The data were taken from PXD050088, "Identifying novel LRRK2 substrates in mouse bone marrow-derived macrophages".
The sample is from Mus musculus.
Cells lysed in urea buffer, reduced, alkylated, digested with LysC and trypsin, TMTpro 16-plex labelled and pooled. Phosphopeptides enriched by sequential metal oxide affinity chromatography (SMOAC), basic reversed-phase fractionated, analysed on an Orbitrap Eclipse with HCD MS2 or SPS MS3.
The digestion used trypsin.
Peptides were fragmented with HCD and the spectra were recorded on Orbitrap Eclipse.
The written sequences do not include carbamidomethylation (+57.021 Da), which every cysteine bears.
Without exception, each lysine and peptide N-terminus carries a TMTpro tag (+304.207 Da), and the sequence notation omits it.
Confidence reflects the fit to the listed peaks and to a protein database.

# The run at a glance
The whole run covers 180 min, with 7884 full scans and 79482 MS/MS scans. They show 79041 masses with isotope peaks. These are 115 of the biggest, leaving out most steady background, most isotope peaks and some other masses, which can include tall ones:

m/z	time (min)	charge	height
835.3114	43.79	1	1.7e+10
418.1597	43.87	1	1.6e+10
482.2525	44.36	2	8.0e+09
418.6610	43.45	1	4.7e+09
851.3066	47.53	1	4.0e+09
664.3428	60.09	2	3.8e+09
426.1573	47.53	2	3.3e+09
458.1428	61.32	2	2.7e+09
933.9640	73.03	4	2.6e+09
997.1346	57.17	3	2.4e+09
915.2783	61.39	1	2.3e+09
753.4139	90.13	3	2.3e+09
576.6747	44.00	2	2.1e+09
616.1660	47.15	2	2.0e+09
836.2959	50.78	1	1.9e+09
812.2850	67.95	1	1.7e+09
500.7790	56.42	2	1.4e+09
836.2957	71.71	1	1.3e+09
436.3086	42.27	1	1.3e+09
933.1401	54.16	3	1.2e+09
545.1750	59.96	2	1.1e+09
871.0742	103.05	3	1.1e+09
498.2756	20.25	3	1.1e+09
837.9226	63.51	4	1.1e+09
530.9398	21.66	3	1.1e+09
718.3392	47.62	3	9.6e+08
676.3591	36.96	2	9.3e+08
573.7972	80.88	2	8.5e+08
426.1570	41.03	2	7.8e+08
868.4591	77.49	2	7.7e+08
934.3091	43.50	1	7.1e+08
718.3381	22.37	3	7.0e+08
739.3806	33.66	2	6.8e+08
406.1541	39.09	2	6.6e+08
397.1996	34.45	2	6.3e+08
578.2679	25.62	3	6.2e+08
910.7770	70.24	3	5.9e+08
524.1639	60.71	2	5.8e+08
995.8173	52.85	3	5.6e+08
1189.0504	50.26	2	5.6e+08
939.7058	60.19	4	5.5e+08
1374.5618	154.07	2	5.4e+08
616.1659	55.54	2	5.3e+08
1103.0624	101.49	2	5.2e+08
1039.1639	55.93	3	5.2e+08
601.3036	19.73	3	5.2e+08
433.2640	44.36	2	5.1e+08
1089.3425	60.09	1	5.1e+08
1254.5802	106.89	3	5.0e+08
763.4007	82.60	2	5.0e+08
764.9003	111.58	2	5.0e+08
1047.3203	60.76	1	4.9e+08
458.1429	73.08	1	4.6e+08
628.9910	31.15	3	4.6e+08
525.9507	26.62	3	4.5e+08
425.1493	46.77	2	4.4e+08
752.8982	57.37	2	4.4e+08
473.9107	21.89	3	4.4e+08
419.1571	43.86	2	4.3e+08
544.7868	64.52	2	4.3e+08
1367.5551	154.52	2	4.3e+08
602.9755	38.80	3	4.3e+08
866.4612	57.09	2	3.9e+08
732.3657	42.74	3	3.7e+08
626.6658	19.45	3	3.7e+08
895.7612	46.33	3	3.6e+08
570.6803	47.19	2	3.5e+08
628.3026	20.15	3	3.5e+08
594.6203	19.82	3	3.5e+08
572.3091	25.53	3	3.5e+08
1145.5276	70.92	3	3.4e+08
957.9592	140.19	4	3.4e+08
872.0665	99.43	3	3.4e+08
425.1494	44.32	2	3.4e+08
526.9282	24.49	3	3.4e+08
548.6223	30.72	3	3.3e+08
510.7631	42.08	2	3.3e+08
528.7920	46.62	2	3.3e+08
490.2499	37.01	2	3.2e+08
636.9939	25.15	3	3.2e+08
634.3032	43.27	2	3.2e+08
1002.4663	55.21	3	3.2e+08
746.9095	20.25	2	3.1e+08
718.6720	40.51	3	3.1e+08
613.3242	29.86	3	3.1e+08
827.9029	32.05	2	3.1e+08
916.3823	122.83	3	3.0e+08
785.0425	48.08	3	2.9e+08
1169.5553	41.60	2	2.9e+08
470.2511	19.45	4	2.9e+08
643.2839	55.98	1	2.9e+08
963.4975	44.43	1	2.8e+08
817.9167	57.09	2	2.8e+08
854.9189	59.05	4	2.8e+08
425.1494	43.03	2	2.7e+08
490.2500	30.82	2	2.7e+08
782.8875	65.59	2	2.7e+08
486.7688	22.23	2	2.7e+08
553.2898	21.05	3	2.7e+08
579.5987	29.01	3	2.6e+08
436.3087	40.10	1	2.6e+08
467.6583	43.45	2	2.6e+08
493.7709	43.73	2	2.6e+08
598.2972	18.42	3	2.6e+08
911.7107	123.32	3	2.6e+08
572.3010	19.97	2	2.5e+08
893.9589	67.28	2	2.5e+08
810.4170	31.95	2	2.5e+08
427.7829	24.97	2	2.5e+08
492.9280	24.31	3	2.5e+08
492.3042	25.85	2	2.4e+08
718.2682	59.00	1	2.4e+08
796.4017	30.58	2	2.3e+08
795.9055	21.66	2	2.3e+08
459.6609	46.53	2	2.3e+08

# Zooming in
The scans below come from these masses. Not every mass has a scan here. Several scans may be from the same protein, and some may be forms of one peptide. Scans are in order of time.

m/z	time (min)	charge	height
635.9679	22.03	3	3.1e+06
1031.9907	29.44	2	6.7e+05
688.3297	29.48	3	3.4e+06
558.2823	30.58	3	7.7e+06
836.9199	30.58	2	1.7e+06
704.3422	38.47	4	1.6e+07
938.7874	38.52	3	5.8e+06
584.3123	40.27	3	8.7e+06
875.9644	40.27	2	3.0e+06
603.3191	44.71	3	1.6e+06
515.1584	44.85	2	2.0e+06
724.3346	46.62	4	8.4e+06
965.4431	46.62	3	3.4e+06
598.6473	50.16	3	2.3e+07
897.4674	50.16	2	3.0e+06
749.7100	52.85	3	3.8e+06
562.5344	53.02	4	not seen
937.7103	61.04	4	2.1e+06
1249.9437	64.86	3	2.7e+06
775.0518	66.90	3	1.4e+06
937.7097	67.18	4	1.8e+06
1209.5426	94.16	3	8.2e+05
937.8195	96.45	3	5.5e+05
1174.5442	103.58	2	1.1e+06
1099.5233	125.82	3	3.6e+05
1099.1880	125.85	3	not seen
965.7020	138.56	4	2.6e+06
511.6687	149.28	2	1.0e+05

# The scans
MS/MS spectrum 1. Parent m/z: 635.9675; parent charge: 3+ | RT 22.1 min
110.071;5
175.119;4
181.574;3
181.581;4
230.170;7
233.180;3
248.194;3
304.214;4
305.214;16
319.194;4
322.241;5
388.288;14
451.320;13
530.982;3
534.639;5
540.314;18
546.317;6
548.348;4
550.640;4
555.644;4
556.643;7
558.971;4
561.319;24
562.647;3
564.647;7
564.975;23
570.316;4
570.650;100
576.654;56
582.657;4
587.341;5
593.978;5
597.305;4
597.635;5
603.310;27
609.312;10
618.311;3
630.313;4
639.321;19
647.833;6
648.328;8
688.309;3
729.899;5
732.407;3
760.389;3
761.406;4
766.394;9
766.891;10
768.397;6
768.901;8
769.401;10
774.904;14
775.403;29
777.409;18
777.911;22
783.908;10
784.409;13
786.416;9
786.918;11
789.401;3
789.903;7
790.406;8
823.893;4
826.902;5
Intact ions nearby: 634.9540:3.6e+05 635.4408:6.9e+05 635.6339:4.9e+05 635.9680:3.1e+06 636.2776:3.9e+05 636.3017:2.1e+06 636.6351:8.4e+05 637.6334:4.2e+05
Peak labels: y1 +K (451.320), y2++ +R (304.214), b2 +SR (548.348), b4-H3PO4 (777.409), p-H3PO4+++ (603.310), intact tag (305.214)
Ranking:
- SRS(+79.97)CS(+79.97)QERK [0.70]
- S(+79.97)RSCS(+79.97)QERK [0.10]
- S(+79.97)RS(+79.97)CSQERK [0.05]
The site of the modification is ambiguous.
Source protein: Katanin-interacting protein (Katnip, Q8C753)

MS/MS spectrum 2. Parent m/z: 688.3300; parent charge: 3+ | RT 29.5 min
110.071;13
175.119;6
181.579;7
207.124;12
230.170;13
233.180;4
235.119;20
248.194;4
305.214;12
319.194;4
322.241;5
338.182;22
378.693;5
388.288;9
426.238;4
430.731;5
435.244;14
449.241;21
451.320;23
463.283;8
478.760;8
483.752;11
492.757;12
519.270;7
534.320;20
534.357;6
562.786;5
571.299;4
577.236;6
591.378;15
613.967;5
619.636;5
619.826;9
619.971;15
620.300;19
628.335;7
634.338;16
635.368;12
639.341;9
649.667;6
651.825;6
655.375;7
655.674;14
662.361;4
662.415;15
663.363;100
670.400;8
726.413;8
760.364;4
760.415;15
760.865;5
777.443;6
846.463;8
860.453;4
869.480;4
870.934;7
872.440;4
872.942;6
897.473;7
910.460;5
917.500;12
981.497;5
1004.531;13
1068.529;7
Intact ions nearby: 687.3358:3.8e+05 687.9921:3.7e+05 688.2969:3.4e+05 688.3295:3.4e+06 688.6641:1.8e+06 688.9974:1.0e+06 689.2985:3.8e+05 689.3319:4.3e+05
Peak labels: y1 +K (451.320), y3 +GM(+15.99) (655.375), y4 +A (726.413), b2 +GT (463.283), b3 +A (534.320), b4 +E (663.363), b5 +P (760.415), b6 +H (897.473), b6++ (449.241), b7++ +S (492.757), y2-CH4SO (534.357), y3-CH4SO (591.378), y4-CH4SO (662.415), y5-CH4SO (777.443), y6-H3PO4 (910.460), y7-H3PO4 (981.497), y8-H3PO4 (1068.529), y10-H3PO4++ (651.825), b7-H2O++ (483.752), b8-H2O++ (519.270), b9-H3PO4++ (562.786), b10-H3PO4++ (620.300), a4 (635.368), a6 (869.480), p-H3PO4+++ (655.674), internal-PH-CO (207.124), internal-PH (235.119), H immonium (110.071), intact tag (305.214)
Ranking:
- GTAEPHSAS(+79.97)DAGM(+15.99)K [0.75]
- GTAEPHS(+79.97)ASDAGM(+15.99)K [0.25]
The site of the modification is ambiguous.
Source protein: Lysophosphatidylserine lipase ABHD12 (Abhd12, Q99LR1)

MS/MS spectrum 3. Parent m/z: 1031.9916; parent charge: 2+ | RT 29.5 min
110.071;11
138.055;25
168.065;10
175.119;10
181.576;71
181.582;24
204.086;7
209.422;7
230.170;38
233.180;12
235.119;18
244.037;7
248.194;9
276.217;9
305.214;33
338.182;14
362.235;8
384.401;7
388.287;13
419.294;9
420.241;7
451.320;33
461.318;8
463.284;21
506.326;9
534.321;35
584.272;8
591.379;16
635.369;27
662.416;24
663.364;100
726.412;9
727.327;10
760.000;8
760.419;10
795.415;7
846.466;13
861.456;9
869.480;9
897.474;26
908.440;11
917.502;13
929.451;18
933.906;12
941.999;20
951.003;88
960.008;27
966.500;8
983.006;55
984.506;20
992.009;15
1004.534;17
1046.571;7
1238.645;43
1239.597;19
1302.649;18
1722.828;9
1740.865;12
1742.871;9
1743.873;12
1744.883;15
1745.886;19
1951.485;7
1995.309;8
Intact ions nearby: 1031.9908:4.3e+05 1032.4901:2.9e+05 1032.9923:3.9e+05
Peak labels: y1 +K (451.320), y4 +AGM(+15.99) (726.412), b1 +G (362.235), b2 +T (463.284), b3 +A (534.321), b4 +E (663.364), b5 +P (760.419), b6 +H (897.474), b7 +S (984.506), y3-CH4SO (591.379), y4-CH4SO (662.416), y10-H3PO4 (1302.649), b7-H2O (966.500), b10-H3PO4 (1239.597), a3 (506.326), a4 (635.369), a6 (869.480), p-H3PO4++ (983.006), H immonium (110.071), intact tag (305.214)
Ranking:
- GTAEPHSAS(+79.97)DAGM(+15.99)K [0.95]
- GTAEPHS(+79.97)ASDAGM(+15.99)K [0.05]
The site of the modification is ambiguous.
Source protein: Lysophosphatidylserine lipase ABHD12 (Abhd12, Q99LR1)

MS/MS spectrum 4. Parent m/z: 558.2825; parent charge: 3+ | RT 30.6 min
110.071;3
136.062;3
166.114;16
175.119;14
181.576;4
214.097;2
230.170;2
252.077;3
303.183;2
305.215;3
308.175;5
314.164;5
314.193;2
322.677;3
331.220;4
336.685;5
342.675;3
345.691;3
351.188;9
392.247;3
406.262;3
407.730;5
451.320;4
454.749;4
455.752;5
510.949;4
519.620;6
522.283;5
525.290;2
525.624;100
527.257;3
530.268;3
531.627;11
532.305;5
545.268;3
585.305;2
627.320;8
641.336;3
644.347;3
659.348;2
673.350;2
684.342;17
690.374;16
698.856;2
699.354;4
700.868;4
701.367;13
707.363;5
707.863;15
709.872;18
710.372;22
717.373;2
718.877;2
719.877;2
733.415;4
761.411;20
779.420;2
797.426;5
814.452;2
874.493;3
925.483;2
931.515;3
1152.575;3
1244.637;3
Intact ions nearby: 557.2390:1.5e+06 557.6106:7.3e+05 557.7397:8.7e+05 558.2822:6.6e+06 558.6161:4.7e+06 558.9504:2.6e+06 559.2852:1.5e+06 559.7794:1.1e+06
Peak labels: y1 +R (175.119), y2 +R (331.220), y2++ (166.114), y5 +PSE (644.347), y5++ (322.677), y6 +G (701.367), y6++ (351.188), y7 +L (814.452), y7++ (407.730), y10++ +TGA (522.283), b1 +T (406.262), y2-NH3 (314.193), y4-NH3 (530.268), y5-NH3 (627.320), y5-NH3++ (314.164), y6-NH3 (684.342), y6-NH3++ (342.675), y7-NH3 (797.426), y9-NH3 (925.483), y12-H3PO4++ (585.305), b3-H3PO4 (532.305), b5-H3PO4 (690.374), b6-H3PO4 (761.411), b7-H3PO4 (874.493), b8-H3PO4 (931.515), b11-H3PO4 (1244.637), p-H3PO4+++ (525.624), intact tag (305.215)
Ranking:
- TGS(+79.97)TGALGPSERR [0.98]
Source protein: Protein phosphatase 1 regulatory subunit 12C (Ppp1r12c, Q3UMT1)

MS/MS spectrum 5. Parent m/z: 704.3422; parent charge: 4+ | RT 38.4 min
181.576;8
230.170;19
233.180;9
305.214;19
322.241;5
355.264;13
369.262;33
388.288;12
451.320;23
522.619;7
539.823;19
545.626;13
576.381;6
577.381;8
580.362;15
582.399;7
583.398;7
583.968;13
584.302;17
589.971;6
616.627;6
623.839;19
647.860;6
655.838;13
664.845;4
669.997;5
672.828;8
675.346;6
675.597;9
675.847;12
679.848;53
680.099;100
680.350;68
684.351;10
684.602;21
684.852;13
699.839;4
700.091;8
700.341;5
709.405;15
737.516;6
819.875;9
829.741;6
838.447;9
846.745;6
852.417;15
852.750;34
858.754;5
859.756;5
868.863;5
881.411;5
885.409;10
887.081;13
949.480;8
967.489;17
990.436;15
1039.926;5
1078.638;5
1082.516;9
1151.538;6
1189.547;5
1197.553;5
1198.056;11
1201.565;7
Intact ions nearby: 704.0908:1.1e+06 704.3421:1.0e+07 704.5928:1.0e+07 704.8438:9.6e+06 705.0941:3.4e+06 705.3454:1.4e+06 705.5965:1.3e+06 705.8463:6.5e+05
Peak labels: y1 +K (451.320), y2 +E (580.362), y3 +E (709.405), y4 +E (838.447), y5 +E (967.489), y6 +D (1082.516), y11++ (868.863), b1 +K (737.516), b1++ (369.262), b4 +PED (1078.638), b4++ (539.823), b6++ +SE (647.860), b8+++ +RD (522.619), b10+++ +S(+79.97)D (616.627), y5-H2O (949.480), y7-H3PO4 (1151.538), y11-H3PO4++ (819.875), y14-H3PO4++ (990.436), p-H3PO4++++ (679.848), p-H2O++++ (699.839), p-NH3++++ (700.091), intact tag (305.214), p-H3PO4++++ M+1 (680.099), p-H3PO4++++ M+2 (680.350), p-NH3++++ M+1 (700.341)
Ranking:
- KPEDSERDS(+79.97)DEEEEK [0.98]
Source protein: AT-rich interactive domain-containing protein 4A (Arid4a, F8VPQ2)

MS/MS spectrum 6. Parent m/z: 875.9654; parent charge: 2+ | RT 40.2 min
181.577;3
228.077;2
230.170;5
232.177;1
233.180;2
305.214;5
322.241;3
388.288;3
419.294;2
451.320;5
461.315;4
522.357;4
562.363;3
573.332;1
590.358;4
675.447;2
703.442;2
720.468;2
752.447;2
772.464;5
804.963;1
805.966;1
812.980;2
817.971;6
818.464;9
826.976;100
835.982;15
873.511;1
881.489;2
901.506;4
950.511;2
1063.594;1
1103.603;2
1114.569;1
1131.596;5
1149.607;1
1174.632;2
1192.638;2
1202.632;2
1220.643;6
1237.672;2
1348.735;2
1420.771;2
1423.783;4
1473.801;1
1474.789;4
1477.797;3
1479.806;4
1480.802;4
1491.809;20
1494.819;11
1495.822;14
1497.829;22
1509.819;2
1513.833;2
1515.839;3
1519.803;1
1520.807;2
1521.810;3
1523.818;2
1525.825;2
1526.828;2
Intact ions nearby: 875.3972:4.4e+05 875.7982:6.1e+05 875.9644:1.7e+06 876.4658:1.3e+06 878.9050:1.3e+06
Peak labels: y1 +K (451.320), y2 +A (522.357), y4 +TE (752.447), y5 +E (881.489), b1 +R (461.315), b2 +E (590.358), b3 +I (703.442), y6-H3PO4 (950.511), y7-H3PO4 (1063.594), y8-H3PO4 (1192.638), b2-NH3 (573.332), b4-H3PO4 (772.464), b5-H3PO4 (901.506), b7-H3PO4 (1131.596), b8-H3PO4 (1202.632), a2 (562.363), a3 (675.447), p-H3PO4++ (826.976), intact tag (305.214)
Ranking:
- REIS(+79.97)ETEAK [0.99]
Source protein: Transcription factor E3 (Tfe3, Q64092)

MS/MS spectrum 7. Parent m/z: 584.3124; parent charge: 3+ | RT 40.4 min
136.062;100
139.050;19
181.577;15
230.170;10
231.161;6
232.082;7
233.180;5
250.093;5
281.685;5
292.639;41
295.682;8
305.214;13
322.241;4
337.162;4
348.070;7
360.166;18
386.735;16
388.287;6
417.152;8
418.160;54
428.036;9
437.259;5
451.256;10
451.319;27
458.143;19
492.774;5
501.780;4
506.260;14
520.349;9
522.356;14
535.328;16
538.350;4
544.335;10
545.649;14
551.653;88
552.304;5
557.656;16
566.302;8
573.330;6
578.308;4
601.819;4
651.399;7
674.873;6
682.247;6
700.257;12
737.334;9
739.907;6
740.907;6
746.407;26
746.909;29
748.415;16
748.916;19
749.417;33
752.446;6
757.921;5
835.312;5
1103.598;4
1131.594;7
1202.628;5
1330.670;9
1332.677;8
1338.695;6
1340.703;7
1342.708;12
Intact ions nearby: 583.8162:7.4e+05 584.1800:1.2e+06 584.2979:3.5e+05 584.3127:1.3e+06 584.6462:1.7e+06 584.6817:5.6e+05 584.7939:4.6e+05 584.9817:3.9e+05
The same neutral mass as scan 6, at another charge and at about the same time. Shared peaks include scan 6's y1, y2 and y4.
Peak labels: y1 +K (451.319), y2 +A (522.356), y3 +E (651.399), y4 +T (752.446), b1++ +R (231.161), b2++ +E (295.682), b2-NH3 (573.330), b4-H3PO4++ (386.735), b5-H3PO4++ (451.256), b6-H3PO4++ (501.780), b7-H3PO4 (1131.594), b7-H3PO4++ (566.302), b8-H3PO4 (1202.628), b8-H3PO4++ (601.819), p-H3PO4+++ (551.653), p-H2O+++ (578.308), intact tag (305.214)
Ranking:
- REIS(+79.97)ETEAK [0.99]
Source protein: Transcription factor E3 (Tfe3, Q64092)

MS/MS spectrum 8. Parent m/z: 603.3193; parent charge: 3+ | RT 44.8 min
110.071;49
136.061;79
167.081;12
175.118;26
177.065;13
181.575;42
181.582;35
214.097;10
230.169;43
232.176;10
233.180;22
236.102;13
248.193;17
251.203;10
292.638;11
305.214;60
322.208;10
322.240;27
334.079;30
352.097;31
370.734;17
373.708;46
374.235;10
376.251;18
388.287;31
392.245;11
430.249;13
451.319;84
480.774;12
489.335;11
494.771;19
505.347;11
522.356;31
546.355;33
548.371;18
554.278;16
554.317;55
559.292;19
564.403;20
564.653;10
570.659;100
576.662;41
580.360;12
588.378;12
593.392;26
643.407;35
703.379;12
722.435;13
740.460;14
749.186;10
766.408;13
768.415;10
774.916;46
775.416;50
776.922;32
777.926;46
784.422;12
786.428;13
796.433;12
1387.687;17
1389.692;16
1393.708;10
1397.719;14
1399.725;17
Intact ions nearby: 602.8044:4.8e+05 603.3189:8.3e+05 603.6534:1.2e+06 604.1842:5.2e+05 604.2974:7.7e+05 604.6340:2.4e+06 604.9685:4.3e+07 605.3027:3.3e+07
Peak labels: y1 +K (451.319), y2 +A (522.356), y3 +A (593.392), y4 +E (722.435), b1 +S (392.245), b4-H3PO4++ (373.708), b5-H3PO4++ (430.249), b6-H3PO4++ (494.771), b7-H3PO4++ (559.292), p-H3PO4+++ (570.659), intact tag (305.214)
Ranking:
- SRES(+79.97)LEEAAK [0.98]
Source protein: Transcription factor 7-like 2 (Tcf7l2, Q924A0)

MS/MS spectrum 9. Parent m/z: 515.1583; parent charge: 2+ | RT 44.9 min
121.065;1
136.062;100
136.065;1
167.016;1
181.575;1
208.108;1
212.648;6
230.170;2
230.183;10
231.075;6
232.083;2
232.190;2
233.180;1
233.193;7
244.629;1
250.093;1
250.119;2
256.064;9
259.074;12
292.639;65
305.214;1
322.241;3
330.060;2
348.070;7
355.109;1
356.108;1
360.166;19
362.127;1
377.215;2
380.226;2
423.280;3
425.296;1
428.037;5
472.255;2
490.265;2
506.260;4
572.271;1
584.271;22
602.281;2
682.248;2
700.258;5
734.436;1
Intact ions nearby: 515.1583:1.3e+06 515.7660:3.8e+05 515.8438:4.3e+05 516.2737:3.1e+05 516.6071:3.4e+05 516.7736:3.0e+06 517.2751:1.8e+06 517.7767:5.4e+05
Peak labels: none
Ranking: not identified

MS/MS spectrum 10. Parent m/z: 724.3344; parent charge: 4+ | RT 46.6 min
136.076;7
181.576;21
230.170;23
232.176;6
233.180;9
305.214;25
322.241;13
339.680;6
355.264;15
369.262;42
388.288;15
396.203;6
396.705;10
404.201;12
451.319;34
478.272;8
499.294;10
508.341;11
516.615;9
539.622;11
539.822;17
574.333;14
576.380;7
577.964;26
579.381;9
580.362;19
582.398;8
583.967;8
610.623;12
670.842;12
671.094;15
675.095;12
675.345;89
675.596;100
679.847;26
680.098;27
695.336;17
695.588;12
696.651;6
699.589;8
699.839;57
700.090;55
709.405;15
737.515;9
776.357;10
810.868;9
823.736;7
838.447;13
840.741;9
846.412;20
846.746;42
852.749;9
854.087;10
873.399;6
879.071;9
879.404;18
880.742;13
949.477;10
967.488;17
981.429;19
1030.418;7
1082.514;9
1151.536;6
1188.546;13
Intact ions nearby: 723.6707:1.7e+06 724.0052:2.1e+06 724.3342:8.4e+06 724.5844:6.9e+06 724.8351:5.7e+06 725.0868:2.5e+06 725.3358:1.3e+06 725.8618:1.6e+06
Relative to scan 5, this peptide measures about 79.97 Da heavier. Recurring here: scan 5's b1++, b4++, y1, y2, y3, y4, y5 and y6.
Peak labels: y1 +K (451.319), y2 +E (580.362), y3 +E (709.405), y4 +E (838.447), y5 +E (967.488), y6 +D (1082.514), b1 +K (737.515), b1++ (369.262), b4++ +PED (539.822), y5-H2O (949.477), y7-H3PO4 (1151.536), y10-H3PO4++ (776.357), y14-H3PO4++ (1030.418), b5-H3PO4++ (574.333), p-H3PO4++++ (699.839), intact tag (305.214), p-H3PO4++++ M+1 (700.090)
Ranking:
- KPEDS(+79.97)ERDS(+79.97)DEEEEK [0.99]
Source protein: AT-rich interactive domain-containing protein 4A (Arid4a, F8VPQ2)

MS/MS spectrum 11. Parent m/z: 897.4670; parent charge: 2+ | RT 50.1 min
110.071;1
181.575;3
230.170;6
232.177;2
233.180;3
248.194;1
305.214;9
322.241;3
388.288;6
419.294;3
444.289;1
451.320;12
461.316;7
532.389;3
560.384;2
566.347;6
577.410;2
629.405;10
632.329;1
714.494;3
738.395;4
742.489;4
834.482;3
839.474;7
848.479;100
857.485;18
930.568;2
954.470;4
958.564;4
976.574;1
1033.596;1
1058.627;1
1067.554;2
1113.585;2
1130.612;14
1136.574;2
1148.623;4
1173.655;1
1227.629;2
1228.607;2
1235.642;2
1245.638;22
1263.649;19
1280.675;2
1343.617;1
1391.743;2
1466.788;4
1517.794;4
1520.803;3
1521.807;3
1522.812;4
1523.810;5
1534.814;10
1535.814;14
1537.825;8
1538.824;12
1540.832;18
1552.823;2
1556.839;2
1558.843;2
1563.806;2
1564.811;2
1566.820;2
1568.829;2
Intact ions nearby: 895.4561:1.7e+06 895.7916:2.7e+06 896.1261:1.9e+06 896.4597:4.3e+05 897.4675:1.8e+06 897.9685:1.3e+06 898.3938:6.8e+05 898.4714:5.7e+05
Peak labels: y1 +K (451.320), y2 +D (566.347), y4 +GD (738.395), y6 +SE (954.470), y7 +I (1067.554), b1 +R (461.316), b2 +V (560.384), b9 (1343.617), y8-H3PO4 (1136.574), y9-H3PO4 (1235.642), b3-H3PO4 (629.405), b4-H3PO4 (742.489), b6-H3PO4 (958.564), b8-H3PO4 (1130.612), b9-H3PO4 (1245.638), a2 (532.389), p-H3PO4++ (848.479), intact tag (305.214)
Ranking:
- RVS(+79.97)ISEGDDK [0.99]
Source protein: rRNA 2'-O-methyltransferase fibrillarin (Fbl, P35550)

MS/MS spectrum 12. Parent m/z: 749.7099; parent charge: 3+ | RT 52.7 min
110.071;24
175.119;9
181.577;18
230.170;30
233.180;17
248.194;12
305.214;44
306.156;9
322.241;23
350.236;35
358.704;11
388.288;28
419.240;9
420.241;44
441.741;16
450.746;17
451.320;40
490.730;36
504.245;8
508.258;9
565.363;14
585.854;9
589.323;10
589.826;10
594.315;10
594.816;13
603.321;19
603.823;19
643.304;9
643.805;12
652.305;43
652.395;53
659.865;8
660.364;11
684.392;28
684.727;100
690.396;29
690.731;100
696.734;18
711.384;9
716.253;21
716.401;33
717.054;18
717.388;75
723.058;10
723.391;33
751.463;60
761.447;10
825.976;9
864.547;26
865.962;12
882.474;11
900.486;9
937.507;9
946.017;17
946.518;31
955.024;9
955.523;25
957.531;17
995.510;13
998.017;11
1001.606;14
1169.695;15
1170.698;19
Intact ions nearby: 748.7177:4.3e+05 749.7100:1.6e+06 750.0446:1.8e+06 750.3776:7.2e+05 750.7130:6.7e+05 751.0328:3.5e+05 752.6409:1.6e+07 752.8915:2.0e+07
Peak labels: y1 +K (451.320), y2 +N (565.363), y3 +S (652.395), y4 +V (751.463), y5 +I (864.547), y6 +H (1001.606), y8 +PA (1169.695), b1 +D (420.241), b4-H3PO4 (716.401), b4-H3PO4++ (358.704), b6-H3PO4++ (490.730), b9-H3PO4++ (643.304), p-H3PO4+++ (717.054), internal-PAH (306.156), internal-PAHI (419.240), H immonium (110.071), intact tag (305.214), b9-H3PO4++ M+1 (643.805), y8 M+1 (1170.698)
Ranking:
- DARS(+79.97)PS(+79.97)PAHIVSNK [0.99]
Source protein: Transcription factor 7-like 2 (Tcf7l2, Q924A0)

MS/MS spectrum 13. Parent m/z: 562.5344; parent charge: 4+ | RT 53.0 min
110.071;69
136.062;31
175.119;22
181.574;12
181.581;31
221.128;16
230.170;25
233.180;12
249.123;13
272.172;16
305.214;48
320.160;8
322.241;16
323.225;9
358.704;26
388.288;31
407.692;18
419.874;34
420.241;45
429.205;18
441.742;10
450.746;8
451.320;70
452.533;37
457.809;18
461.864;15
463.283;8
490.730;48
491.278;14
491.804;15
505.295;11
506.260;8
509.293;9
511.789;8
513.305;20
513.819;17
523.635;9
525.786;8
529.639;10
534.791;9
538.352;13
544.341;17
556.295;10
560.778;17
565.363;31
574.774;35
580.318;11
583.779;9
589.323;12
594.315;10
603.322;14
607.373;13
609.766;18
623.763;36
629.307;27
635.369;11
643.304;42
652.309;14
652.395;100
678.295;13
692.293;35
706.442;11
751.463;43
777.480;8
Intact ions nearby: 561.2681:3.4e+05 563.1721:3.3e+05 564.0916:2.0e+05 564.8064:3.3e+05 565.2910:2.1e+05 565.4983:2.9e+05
Same neutral mass as scan 12, in a different charge state and at about the same time. Shared peaks include that scan's b1, y1, y2, y3 and y4.
Peak labels: y1 +K (451.320), y2 +N (565.363), y3 +S (652.395), y4 +V (751.463), b1 +D (420.241), b2 +A (491.278), b4++ +RS(+79.97) (407.692), b8++ (623.763), b9++ +H (692.293), b9+++ (461.864), y3-NH3 (635.369), b4-H3PO4++ (358.704), b6-H3PO4++ (490.730), b8-H3PO4++ (574.774), b9-H3PO4++ (643.304), a2 (463.283), H immonium (110.071), intact tag (305.214)
Ranking:
- DARS(+79.97)PS(+79.97)PAHIVSNK [0.99]
Source protein: Transcription factor 7-like 2 (Tcf7l2, Q924A0)

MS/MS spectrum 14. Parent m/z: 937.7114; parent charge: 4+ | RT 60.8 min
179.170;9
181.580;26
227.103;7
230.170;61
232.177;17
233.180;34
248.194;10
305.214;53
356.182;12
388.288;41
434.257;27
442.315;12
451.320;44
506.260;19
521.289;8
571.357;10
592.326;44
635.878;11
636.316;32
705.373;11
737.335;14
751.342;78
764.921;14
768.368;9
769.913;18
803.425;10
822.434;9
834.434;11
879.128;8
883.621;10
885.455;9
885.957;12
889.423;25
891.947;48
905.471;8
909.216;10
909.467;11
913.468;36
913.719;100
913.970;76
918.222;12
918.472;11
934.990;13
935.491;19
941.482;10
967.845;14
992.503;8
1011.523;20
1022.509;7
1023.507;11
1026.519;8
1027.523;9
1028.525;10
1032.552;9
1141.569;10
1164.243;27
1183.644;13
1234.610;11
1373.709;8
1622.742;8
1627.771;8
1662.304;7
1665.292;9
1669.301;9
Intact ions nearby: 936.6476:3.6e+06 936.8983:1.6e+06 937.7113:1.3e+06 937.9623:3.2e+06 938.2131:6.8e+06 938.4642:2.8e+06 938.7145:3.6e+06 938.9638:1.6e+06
Peak labels: y1 +K (451.320), y4++ +EKE (571.357), y5++ +E (635.878), b1 +E (434.257), b7-H2O (1032.552), b9-H2O (1234.610), intact tag (305.214)
Ranking:
- EILESSSSDDEECPAEEHEEEKEK [0.60]
Source protein: AT-rich interactive domain-containing protein 4A (Arid4a, F8VPQ2), if the peptide is right

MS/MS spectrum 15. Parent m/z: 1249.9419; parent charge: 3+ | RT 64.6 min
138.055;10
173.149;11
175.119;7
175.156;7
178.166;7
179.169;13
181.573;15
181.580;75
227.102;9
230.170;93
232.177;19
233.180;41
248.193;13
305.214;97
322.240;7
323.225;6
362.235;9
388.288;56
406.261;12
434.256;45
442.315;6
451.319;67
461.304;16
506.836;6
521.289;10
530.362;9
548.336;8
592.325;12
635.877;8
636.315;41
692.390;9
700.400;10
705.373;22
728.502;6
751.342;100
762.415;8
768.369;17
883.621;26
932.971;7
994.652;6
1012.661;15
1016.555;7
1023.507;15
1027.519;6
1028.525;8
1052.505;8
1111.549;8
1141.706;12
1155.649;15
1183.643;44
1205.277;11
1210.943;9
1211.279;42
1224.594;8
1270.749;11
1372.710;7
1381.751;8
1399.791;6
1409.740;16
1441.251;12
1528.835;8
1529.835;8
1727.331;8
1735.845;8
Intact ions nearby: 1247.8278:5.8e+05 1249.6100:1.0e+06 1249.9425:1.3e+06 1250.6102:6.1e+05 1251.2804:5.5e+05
Peak labels: y1 +K (451.319), y3 +KE (1012.661), y3++ (506.836), y4 +E (1141.706), y5 +E (1270.749), y5++ (635.877), y6 +E (1399.791), y6++ (700.400), b1 +E (434.256), y3-H2O (994.652), a1 (406.261), intact tag (305.214)
Ranking:
- EILESSSSDDEECPAEEHEEEKEK [0.75]
Source protein: AT-rich interactive domain-containing protein 4A (Arid4a, F8VPQ2), if the peptide is right

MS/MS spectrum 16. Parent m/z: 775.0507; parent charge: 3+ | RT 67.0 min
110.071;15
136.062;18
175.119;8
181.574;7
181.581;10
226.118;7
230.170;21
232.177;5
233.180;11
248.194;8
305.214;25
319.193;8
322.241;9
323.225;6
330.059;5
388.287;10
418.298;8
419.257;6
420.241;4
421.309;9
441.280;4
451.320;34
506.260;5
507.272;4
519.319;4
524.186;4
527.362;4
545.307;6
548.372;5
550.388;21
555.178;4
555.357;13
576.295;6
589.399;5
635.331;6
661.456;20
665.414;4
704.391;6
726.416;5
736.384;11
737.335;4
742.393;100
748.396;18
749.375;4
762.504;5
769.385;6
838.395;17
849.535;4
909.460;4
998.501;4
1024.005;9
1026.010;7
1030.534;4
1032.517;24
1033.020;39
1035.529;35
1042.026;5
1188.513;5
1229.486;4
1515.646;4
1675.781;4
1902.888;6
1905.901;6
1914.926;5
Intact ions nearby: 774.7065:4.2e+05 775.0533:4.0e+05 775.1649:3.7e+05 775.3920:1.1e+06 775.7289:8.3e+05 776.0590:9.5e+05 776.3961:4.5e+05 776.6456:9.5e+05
Peak labels: y1 +K (451.320), y2 +V (550.388), y3 +D (665.414), y5 +LA (849.535), y10++ (704.391), b1 +N (419.257), b3 +SE (635.331), b4 +N (749.375), b13-H3PO4 (1675.781), b13-H3PO4++ (838.395), p-H3PO4+++ (742.393), intact tag (305.214)
Ranking:
- NSENS(+79.97)SAERDLADVK [0.90]
- NSENSS(+79.97)AERDLADVK [0.05]
The site of the modification is ambiguous.
Source protein: Transcription factor 7-like 2 (Tcf7l2, Q924A0)

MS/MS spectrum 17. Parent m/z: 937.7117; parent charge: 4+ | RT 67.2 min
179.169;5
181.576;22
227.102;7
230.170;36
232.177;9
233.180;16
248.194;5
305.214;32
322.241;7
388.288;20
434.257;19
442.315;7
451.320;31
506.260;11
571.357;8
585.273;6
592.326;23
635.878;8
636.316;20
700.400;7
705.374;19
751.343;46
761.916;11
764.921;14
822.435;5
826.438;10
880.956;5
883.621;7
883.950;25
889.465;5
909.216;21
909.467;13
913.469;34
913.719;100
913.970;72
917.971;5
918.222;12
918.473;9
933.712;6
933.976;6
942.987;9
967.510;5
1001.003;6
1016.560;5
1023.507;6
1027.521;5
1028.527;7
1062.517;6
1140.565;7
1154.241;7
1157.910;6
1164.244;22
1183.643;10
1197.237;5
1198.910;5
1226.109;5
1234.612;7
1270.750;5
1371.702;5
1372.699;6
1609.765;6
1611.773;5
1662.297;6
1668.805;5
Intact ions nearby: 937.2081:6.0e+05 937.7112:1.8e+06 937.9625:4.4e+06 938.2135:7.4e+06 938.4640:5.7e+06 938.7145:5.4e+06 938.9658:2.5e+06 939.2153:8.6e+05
Peak labels: y1 +K (451.320), y4++ +EKE (571.357), y5 +E (1270.750), y5++ (635.878), y6++ +E (700.400), b1 +E (434.257), y9-NH3++ (889.465), b9-H2O (1234.612), intact tag (305.214)
Ranking:
- EILESSSSDDEECPAEEHEEEKEK [0.60]
Source protein: AT-rich interactive domain-containing protein 4A (Arid4a, F8VPQ2), if the peptide is right

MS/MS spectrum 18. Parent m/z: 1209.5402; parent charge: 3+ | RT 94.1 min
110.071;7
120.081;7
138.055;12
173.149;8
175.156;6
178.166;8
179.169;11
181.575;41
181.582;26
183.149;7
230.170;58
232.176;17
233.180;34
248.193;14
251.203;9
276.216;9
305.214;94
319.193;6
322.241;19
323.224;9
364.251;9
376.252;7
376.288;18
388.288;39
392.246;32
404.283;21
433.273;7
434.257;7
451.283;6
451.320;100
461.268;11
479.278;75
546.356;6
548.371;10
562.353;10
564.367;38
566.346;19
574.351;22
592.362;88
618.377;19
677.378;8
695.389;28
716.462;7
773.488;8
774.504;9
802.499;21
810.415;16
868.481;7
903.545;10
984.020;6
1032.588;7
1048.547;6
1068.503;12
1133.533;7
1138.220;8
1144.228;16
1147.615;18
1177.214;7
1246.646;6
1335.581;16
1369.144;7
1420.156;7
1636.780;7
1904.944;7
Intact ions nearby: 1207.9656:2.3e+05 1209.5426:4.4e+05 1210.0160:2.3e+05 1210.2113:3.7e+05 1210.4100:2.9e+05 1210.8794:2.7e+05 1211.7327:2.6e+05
Peak labels: y1 +K (451.320), y2 +D (566.346), y3 +E (695.389), y4 +D (810.415), y6 +EE (1068.503), b1 +S (392.246), b2 +S (479.278), b3 +L (592.362), b5 +PI (802.499), b6 +T (903.545), b7 +E (1032.588), b8 +D (1147.615), b12++ (984.020), b13++ +E (1048.547), y3-H2O (677.378), b2-H2O (461.268), b3-H2O (574.351), b17-H2O++ (1335.581), a1 (364.251), a2 (451.283), a3 (564.367), a5 (774.504), internal-EK (562.353), intact tag (305.214)
Ranking:
- SSLPITEDEKEEES(+79.97)S(+79.97)EEEDEDK [0.99]
Source protein: AT-rich interactive domain-containing protein 4A (Arid4a, F8VPQ2)

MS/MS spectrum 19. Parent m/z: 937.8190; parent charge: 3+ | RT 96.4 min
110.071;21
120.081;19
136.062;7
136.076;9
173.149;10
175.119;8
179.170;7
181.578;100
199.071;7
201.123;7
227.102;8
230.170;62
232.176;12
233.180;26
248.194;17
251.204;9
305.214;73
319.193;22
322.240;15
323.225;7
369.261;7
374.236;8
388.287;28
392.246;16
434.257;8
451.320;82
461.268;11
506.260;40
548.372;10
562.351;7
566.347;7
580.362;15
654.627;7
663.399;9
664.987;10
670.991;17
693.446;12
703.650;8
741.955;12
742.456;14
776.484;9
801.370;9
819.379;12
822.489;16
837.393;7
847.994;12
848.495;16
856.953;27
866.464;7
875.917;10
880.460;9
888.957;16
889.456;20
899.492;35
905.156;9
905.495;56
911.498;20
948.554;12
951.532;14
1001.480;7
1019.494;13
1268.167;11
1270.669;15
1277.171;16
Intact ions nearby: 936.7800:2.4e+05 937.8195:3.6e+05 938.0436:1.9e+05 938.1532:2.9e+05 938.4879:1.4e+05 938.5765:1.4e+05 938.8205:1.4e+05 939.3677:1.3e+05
Peak labels: y1 +K (451.320), y2 +E (580.362), y3 +L (693.446), y4 +E (822.489), y5 +E (951.532), y7++ +VK (741.955), y9++ +PD (847.994), b1 +S (392.246), b6 (837.393), y2-H2O (562.351), b2-H2O (461.268), b6-H2O (819.379), b8-H3PO4 (1019.494), p-H3PO4+++ (905.156), intact tag (305.214), y7++ M+1 (742.456), y9++ M+1 (848.495)
Ranking:
- SSGGEDLS(+79.97)PDVKEELEK [0.85]
- SS(+79.97)GGEDLSPDVKEELEK [0.15]
The site of the modification is ambiguous.
Source protein: AT-rich interactive domain-containing protein 4A (Arid4a, F8VPQ2)

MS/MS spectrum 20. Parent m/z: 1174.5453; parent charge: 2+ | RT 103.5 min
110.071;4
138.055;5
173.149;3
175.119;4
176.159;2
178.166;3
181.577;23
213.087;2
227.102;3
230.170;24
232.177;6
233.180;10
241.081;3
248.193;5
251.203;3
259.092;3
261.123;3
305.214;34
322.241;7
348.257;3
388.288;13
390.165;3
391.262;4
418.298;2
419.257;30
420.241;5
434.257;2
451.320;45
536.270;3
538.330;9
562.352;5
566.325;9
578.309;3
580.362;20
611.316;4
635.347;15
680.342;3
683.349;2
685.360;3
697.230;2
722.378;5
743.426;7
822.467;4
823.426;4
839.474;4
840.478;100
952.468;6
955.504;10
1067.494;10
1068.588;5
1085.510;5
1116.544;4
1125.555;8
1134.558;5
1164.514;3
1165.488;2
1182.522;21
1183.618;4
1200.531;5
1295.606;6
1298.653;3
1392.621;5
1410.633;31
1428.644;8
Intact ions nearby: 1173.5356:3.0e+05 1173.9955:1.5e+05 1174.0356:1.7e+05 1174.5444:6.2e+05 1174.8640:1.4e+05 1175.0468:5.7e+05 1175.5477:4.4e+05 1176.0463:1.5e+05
Peak labels: y1 +K (451.320), y2 +E (580.362), y3 +Y (743.426), y4 +P (840.478), y5 +D (955.504), y6 +I (1068.588), y7 +D (1183.618), y8 +D (1298.653), b1 +N (419.257), b2 +F (566.325), y2-H2O (562.352), y4-H2O (822.467), b3-H3PO4 (635.347), b4-H3PO4 (722.378), b5-H3PO4 (823.426), b6-H3PO4 (952.468), b7-H3PO4 (1067.494), b8-H3PO4 (1182.522), b9-H3PO4 (1295.606), b10-H3PO4 (1410.633), a1 (391.262), a2 (538.330), p-H3PO4++ (1125.555), internal-DP (213.087), internal-PY (261.123), internal-PYE (390.165), intact tag (305.214)
Ranking:
- NFS(+79.97)STEDDIDPYEK [0.80]
- NFSS(+79.97)TEDDIDPYEK [0.15]
The site of the modification is ambiguous.
Source protein: AT-rich interactive domain-containing protein 4A (Arid4a, F8VPQ2)

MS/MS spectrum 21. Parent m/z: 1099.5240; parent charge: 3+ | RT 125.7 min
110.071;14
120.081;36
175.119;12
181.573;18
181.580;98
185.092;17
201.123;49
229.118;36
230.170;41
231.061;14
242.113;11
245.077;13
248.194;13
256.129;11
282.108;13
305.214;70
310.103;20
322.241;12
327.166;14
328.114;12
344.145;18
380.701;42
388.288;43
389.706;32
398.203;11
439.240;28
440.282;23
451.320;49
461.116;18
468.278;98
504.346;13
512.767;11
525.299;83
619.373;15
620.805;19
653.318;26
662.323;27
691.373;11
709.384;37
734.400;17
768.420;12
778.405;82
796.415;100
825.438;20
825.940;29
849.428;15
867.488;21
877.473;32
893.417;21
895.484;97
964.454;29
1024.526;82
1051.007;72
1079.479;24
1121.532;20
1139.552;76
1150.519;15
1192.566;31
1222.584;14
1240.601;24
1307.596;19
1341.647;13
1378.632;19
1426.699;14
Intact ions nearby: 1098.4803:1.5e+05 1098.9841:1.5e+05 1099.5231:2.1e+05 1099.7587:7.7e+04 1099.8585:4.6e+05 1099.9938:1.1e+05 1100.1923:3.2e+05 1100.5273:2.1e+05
Peak labels: y1 +K (451.320), y4 +EGM (768.420), y8 (1024.526), y8++ (512.767), y9 +D (1139.552), y11 +SD (1341.647), b6 (964.454), y9-H2O (1121.532), y11-H2O++ (662.323), a3 (619.373)
Ranking:
- LDNGMEMTTGVSQERSDDGAGAEGMK via the M+2 peak [0.60]
Source protein: AT-rich interactive domain-containing protein 4A (Arid4a, F8VPQ2), if the peptide is right

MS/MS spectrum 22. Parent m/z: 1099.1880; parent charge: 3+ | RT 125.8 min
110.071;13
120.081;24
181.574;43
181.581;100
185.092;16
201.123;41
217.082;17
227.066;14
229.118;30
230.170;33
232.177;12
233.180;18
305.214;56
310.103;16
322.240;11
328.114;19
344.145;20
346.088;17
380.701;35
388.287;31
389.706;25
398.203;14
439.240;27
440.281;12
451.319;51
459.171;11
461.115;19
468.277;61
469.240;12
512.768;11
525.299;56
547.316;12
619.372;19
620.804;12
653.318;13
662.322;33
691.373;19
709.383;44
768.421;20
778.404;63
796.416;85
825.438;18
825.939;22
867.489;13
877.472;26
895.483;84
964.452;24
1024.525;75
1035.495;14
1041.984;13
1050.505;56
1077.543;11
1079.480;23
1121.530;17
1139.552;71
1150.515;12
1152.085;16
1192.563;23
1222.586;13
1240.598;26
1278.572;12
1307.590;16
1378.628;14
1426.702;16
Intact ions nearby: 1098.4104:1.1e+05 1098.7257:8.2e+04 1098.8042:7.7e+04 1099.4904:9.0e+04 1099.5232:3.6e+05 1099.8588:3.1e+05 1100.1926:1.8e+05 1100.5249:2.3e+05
Peak labels: y1 +K (451.319), y4 +EGM (768.421), y8 (1024.525), y8++ (512.768), y9 +D (1139.552), b6 (964.452), y9-H2O (1121.530), a3 (619.372)
Ranking:
- LDNGMEMTTGVSQERSDDGAGAEGMK via the M+1 peak [0.60]
Source protein: AT-rich interactive domain-containing protein 4A (Arid4a, F8VPQ2), if the peptide is right

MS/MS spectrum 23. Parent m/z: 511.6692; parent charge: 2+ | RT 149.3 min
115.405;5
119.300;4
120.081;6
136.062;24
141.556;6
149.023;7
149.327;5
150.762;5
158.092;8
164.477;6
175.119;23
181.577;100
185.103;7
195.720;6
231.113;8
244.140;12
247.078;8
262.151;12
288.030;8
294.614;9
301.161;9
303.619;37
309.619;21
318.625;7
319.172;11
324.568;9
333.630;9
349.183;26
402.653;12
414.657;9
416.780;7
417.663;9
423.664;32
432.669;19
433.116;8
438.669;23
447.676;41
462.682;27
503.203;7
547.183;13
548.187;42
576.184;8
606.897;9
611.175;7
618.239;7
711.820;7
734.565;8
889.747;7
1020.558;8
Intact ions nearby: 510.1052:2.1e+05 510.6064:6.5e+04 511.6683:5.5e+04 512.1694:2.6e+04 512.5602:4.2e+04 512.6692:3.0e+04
Peak labels: none
Ranking: unidentified

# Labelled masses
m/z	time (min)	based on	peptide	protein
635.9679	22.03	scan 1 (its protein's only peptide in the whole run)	SRS(+79.97)CS(+79.97)QERK (site uncertain)	Katnip (rests on one peptide)
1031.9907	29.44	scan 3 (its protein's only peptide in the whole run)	GTAEPHSAS(+79.97)DAGM(+15.99)K (site uncertain)	Abhd12 (rests on one peptide)
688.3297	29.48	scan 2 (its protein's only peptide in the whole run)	GTAEPHSAS(+79.97)DAGM(+15.99)K (site uncertain)	Abhd12 (rests on one peptide)
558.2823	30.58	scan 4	TGS(+79.97)TGALGPSERR	Ppp1r12c
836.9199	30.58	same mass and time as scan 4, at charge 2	TGS(+79.97)TGALGPSERR	Ppp1r12c
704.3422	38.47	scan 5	KPEDSERDS(+79.97)DEEEEK	Arid4a
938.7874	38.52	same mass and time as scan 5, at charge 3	KPEDSERDS(+79.97)DEEEEK	Arid4a
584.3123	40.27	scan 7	REIS(+79.97)ETEAK	Tfe3
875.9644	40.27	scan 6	REIS(+79.97)ETEAK	Tfe3
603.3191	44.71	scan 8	SRES(+79.97)LEEAAK	Tcf7l2
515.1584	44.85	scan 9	unknown	-
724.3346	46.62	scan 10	KPEDS(+79.97)ERDS(+79.97)DEEEEK	Arid4a
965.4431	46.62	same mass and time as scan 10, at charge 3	KPEDS(+79.97)ERDS(+79.97)DEEEEK	Arid4a
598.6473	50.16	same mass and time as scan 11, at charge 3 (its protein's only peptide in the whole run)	RVS(+79.97)ISEGDDK	Fbl (rests on one peptide)
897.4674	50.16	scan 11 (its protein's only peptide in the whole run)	RVS(+79.97)ISEGDDK	Fbl (rests on one peptide)
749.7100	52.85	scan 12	DARS(+79.97)PS(+79.97)PAHIVSNK	Tcf7l2
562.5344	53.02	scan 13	DARS(+79.97)PS(+79.97)PAHIVSNK	Tcf7l2
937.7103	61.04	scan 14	EILESSSSDDEECPAEEHEEEKEK (uncertain)	Arid4a, if the peptide is right
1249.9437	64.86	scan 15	EILESSSSDDEECPAEEHEEEKEK (uncertain)	Arid4a, if the peptide is right
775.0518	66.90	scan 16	NSENS(+79.97)SAERDLADVK (site uncertain)	Tcf7l2
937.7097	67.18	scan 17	EILESSSSDDEECPAEEHEEEKEK (uncertain)	Arid4a, if the peptide is right
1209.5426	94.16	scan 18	SSLPITEDEKEEES(+79.97)S(+79.97)EEEDEDK	Arid4a
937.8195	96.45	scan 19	SSGGEDLS(+79.97)PDVKEELEK (site uncertain)	Arid4a
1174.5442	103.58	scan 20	NFS(+79.97)STEDDIDPYEK (site uncertain)	Arid4a
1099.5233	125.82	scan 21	LDNGMEMTTGVSQERSDDGAGAEGMK via the M+2 peak (uncertain)	Arid4a, if the peptide is right
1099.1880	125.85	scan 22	LDNGMEMTTGVSQERSDDGAGAEGMK via the M+1 peak (uncertain)	Arid4a, if the peptide is right
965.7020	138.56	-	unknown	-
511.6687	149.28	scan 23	unknown	-

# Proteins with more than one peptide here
- Scans 5, 10, 18, 19 and 20: 4 peptides of AT-rich interactive domain-containing protein 4A (Arid4a, F8VPQ2). These scans cover residues 146-167, 537-551, 712-728 and 841-854 of its 1261 residues. Scans 14, 15, 17, 21 and 22 may belong here too.
- Scans 8, 12, 13 and 16: 3 peptides of Transcription factor 7-like 2 (Tcf7l2, Q924A0). These scans cover residues 31-45, 79-88 and 151-164 of its 459 residues.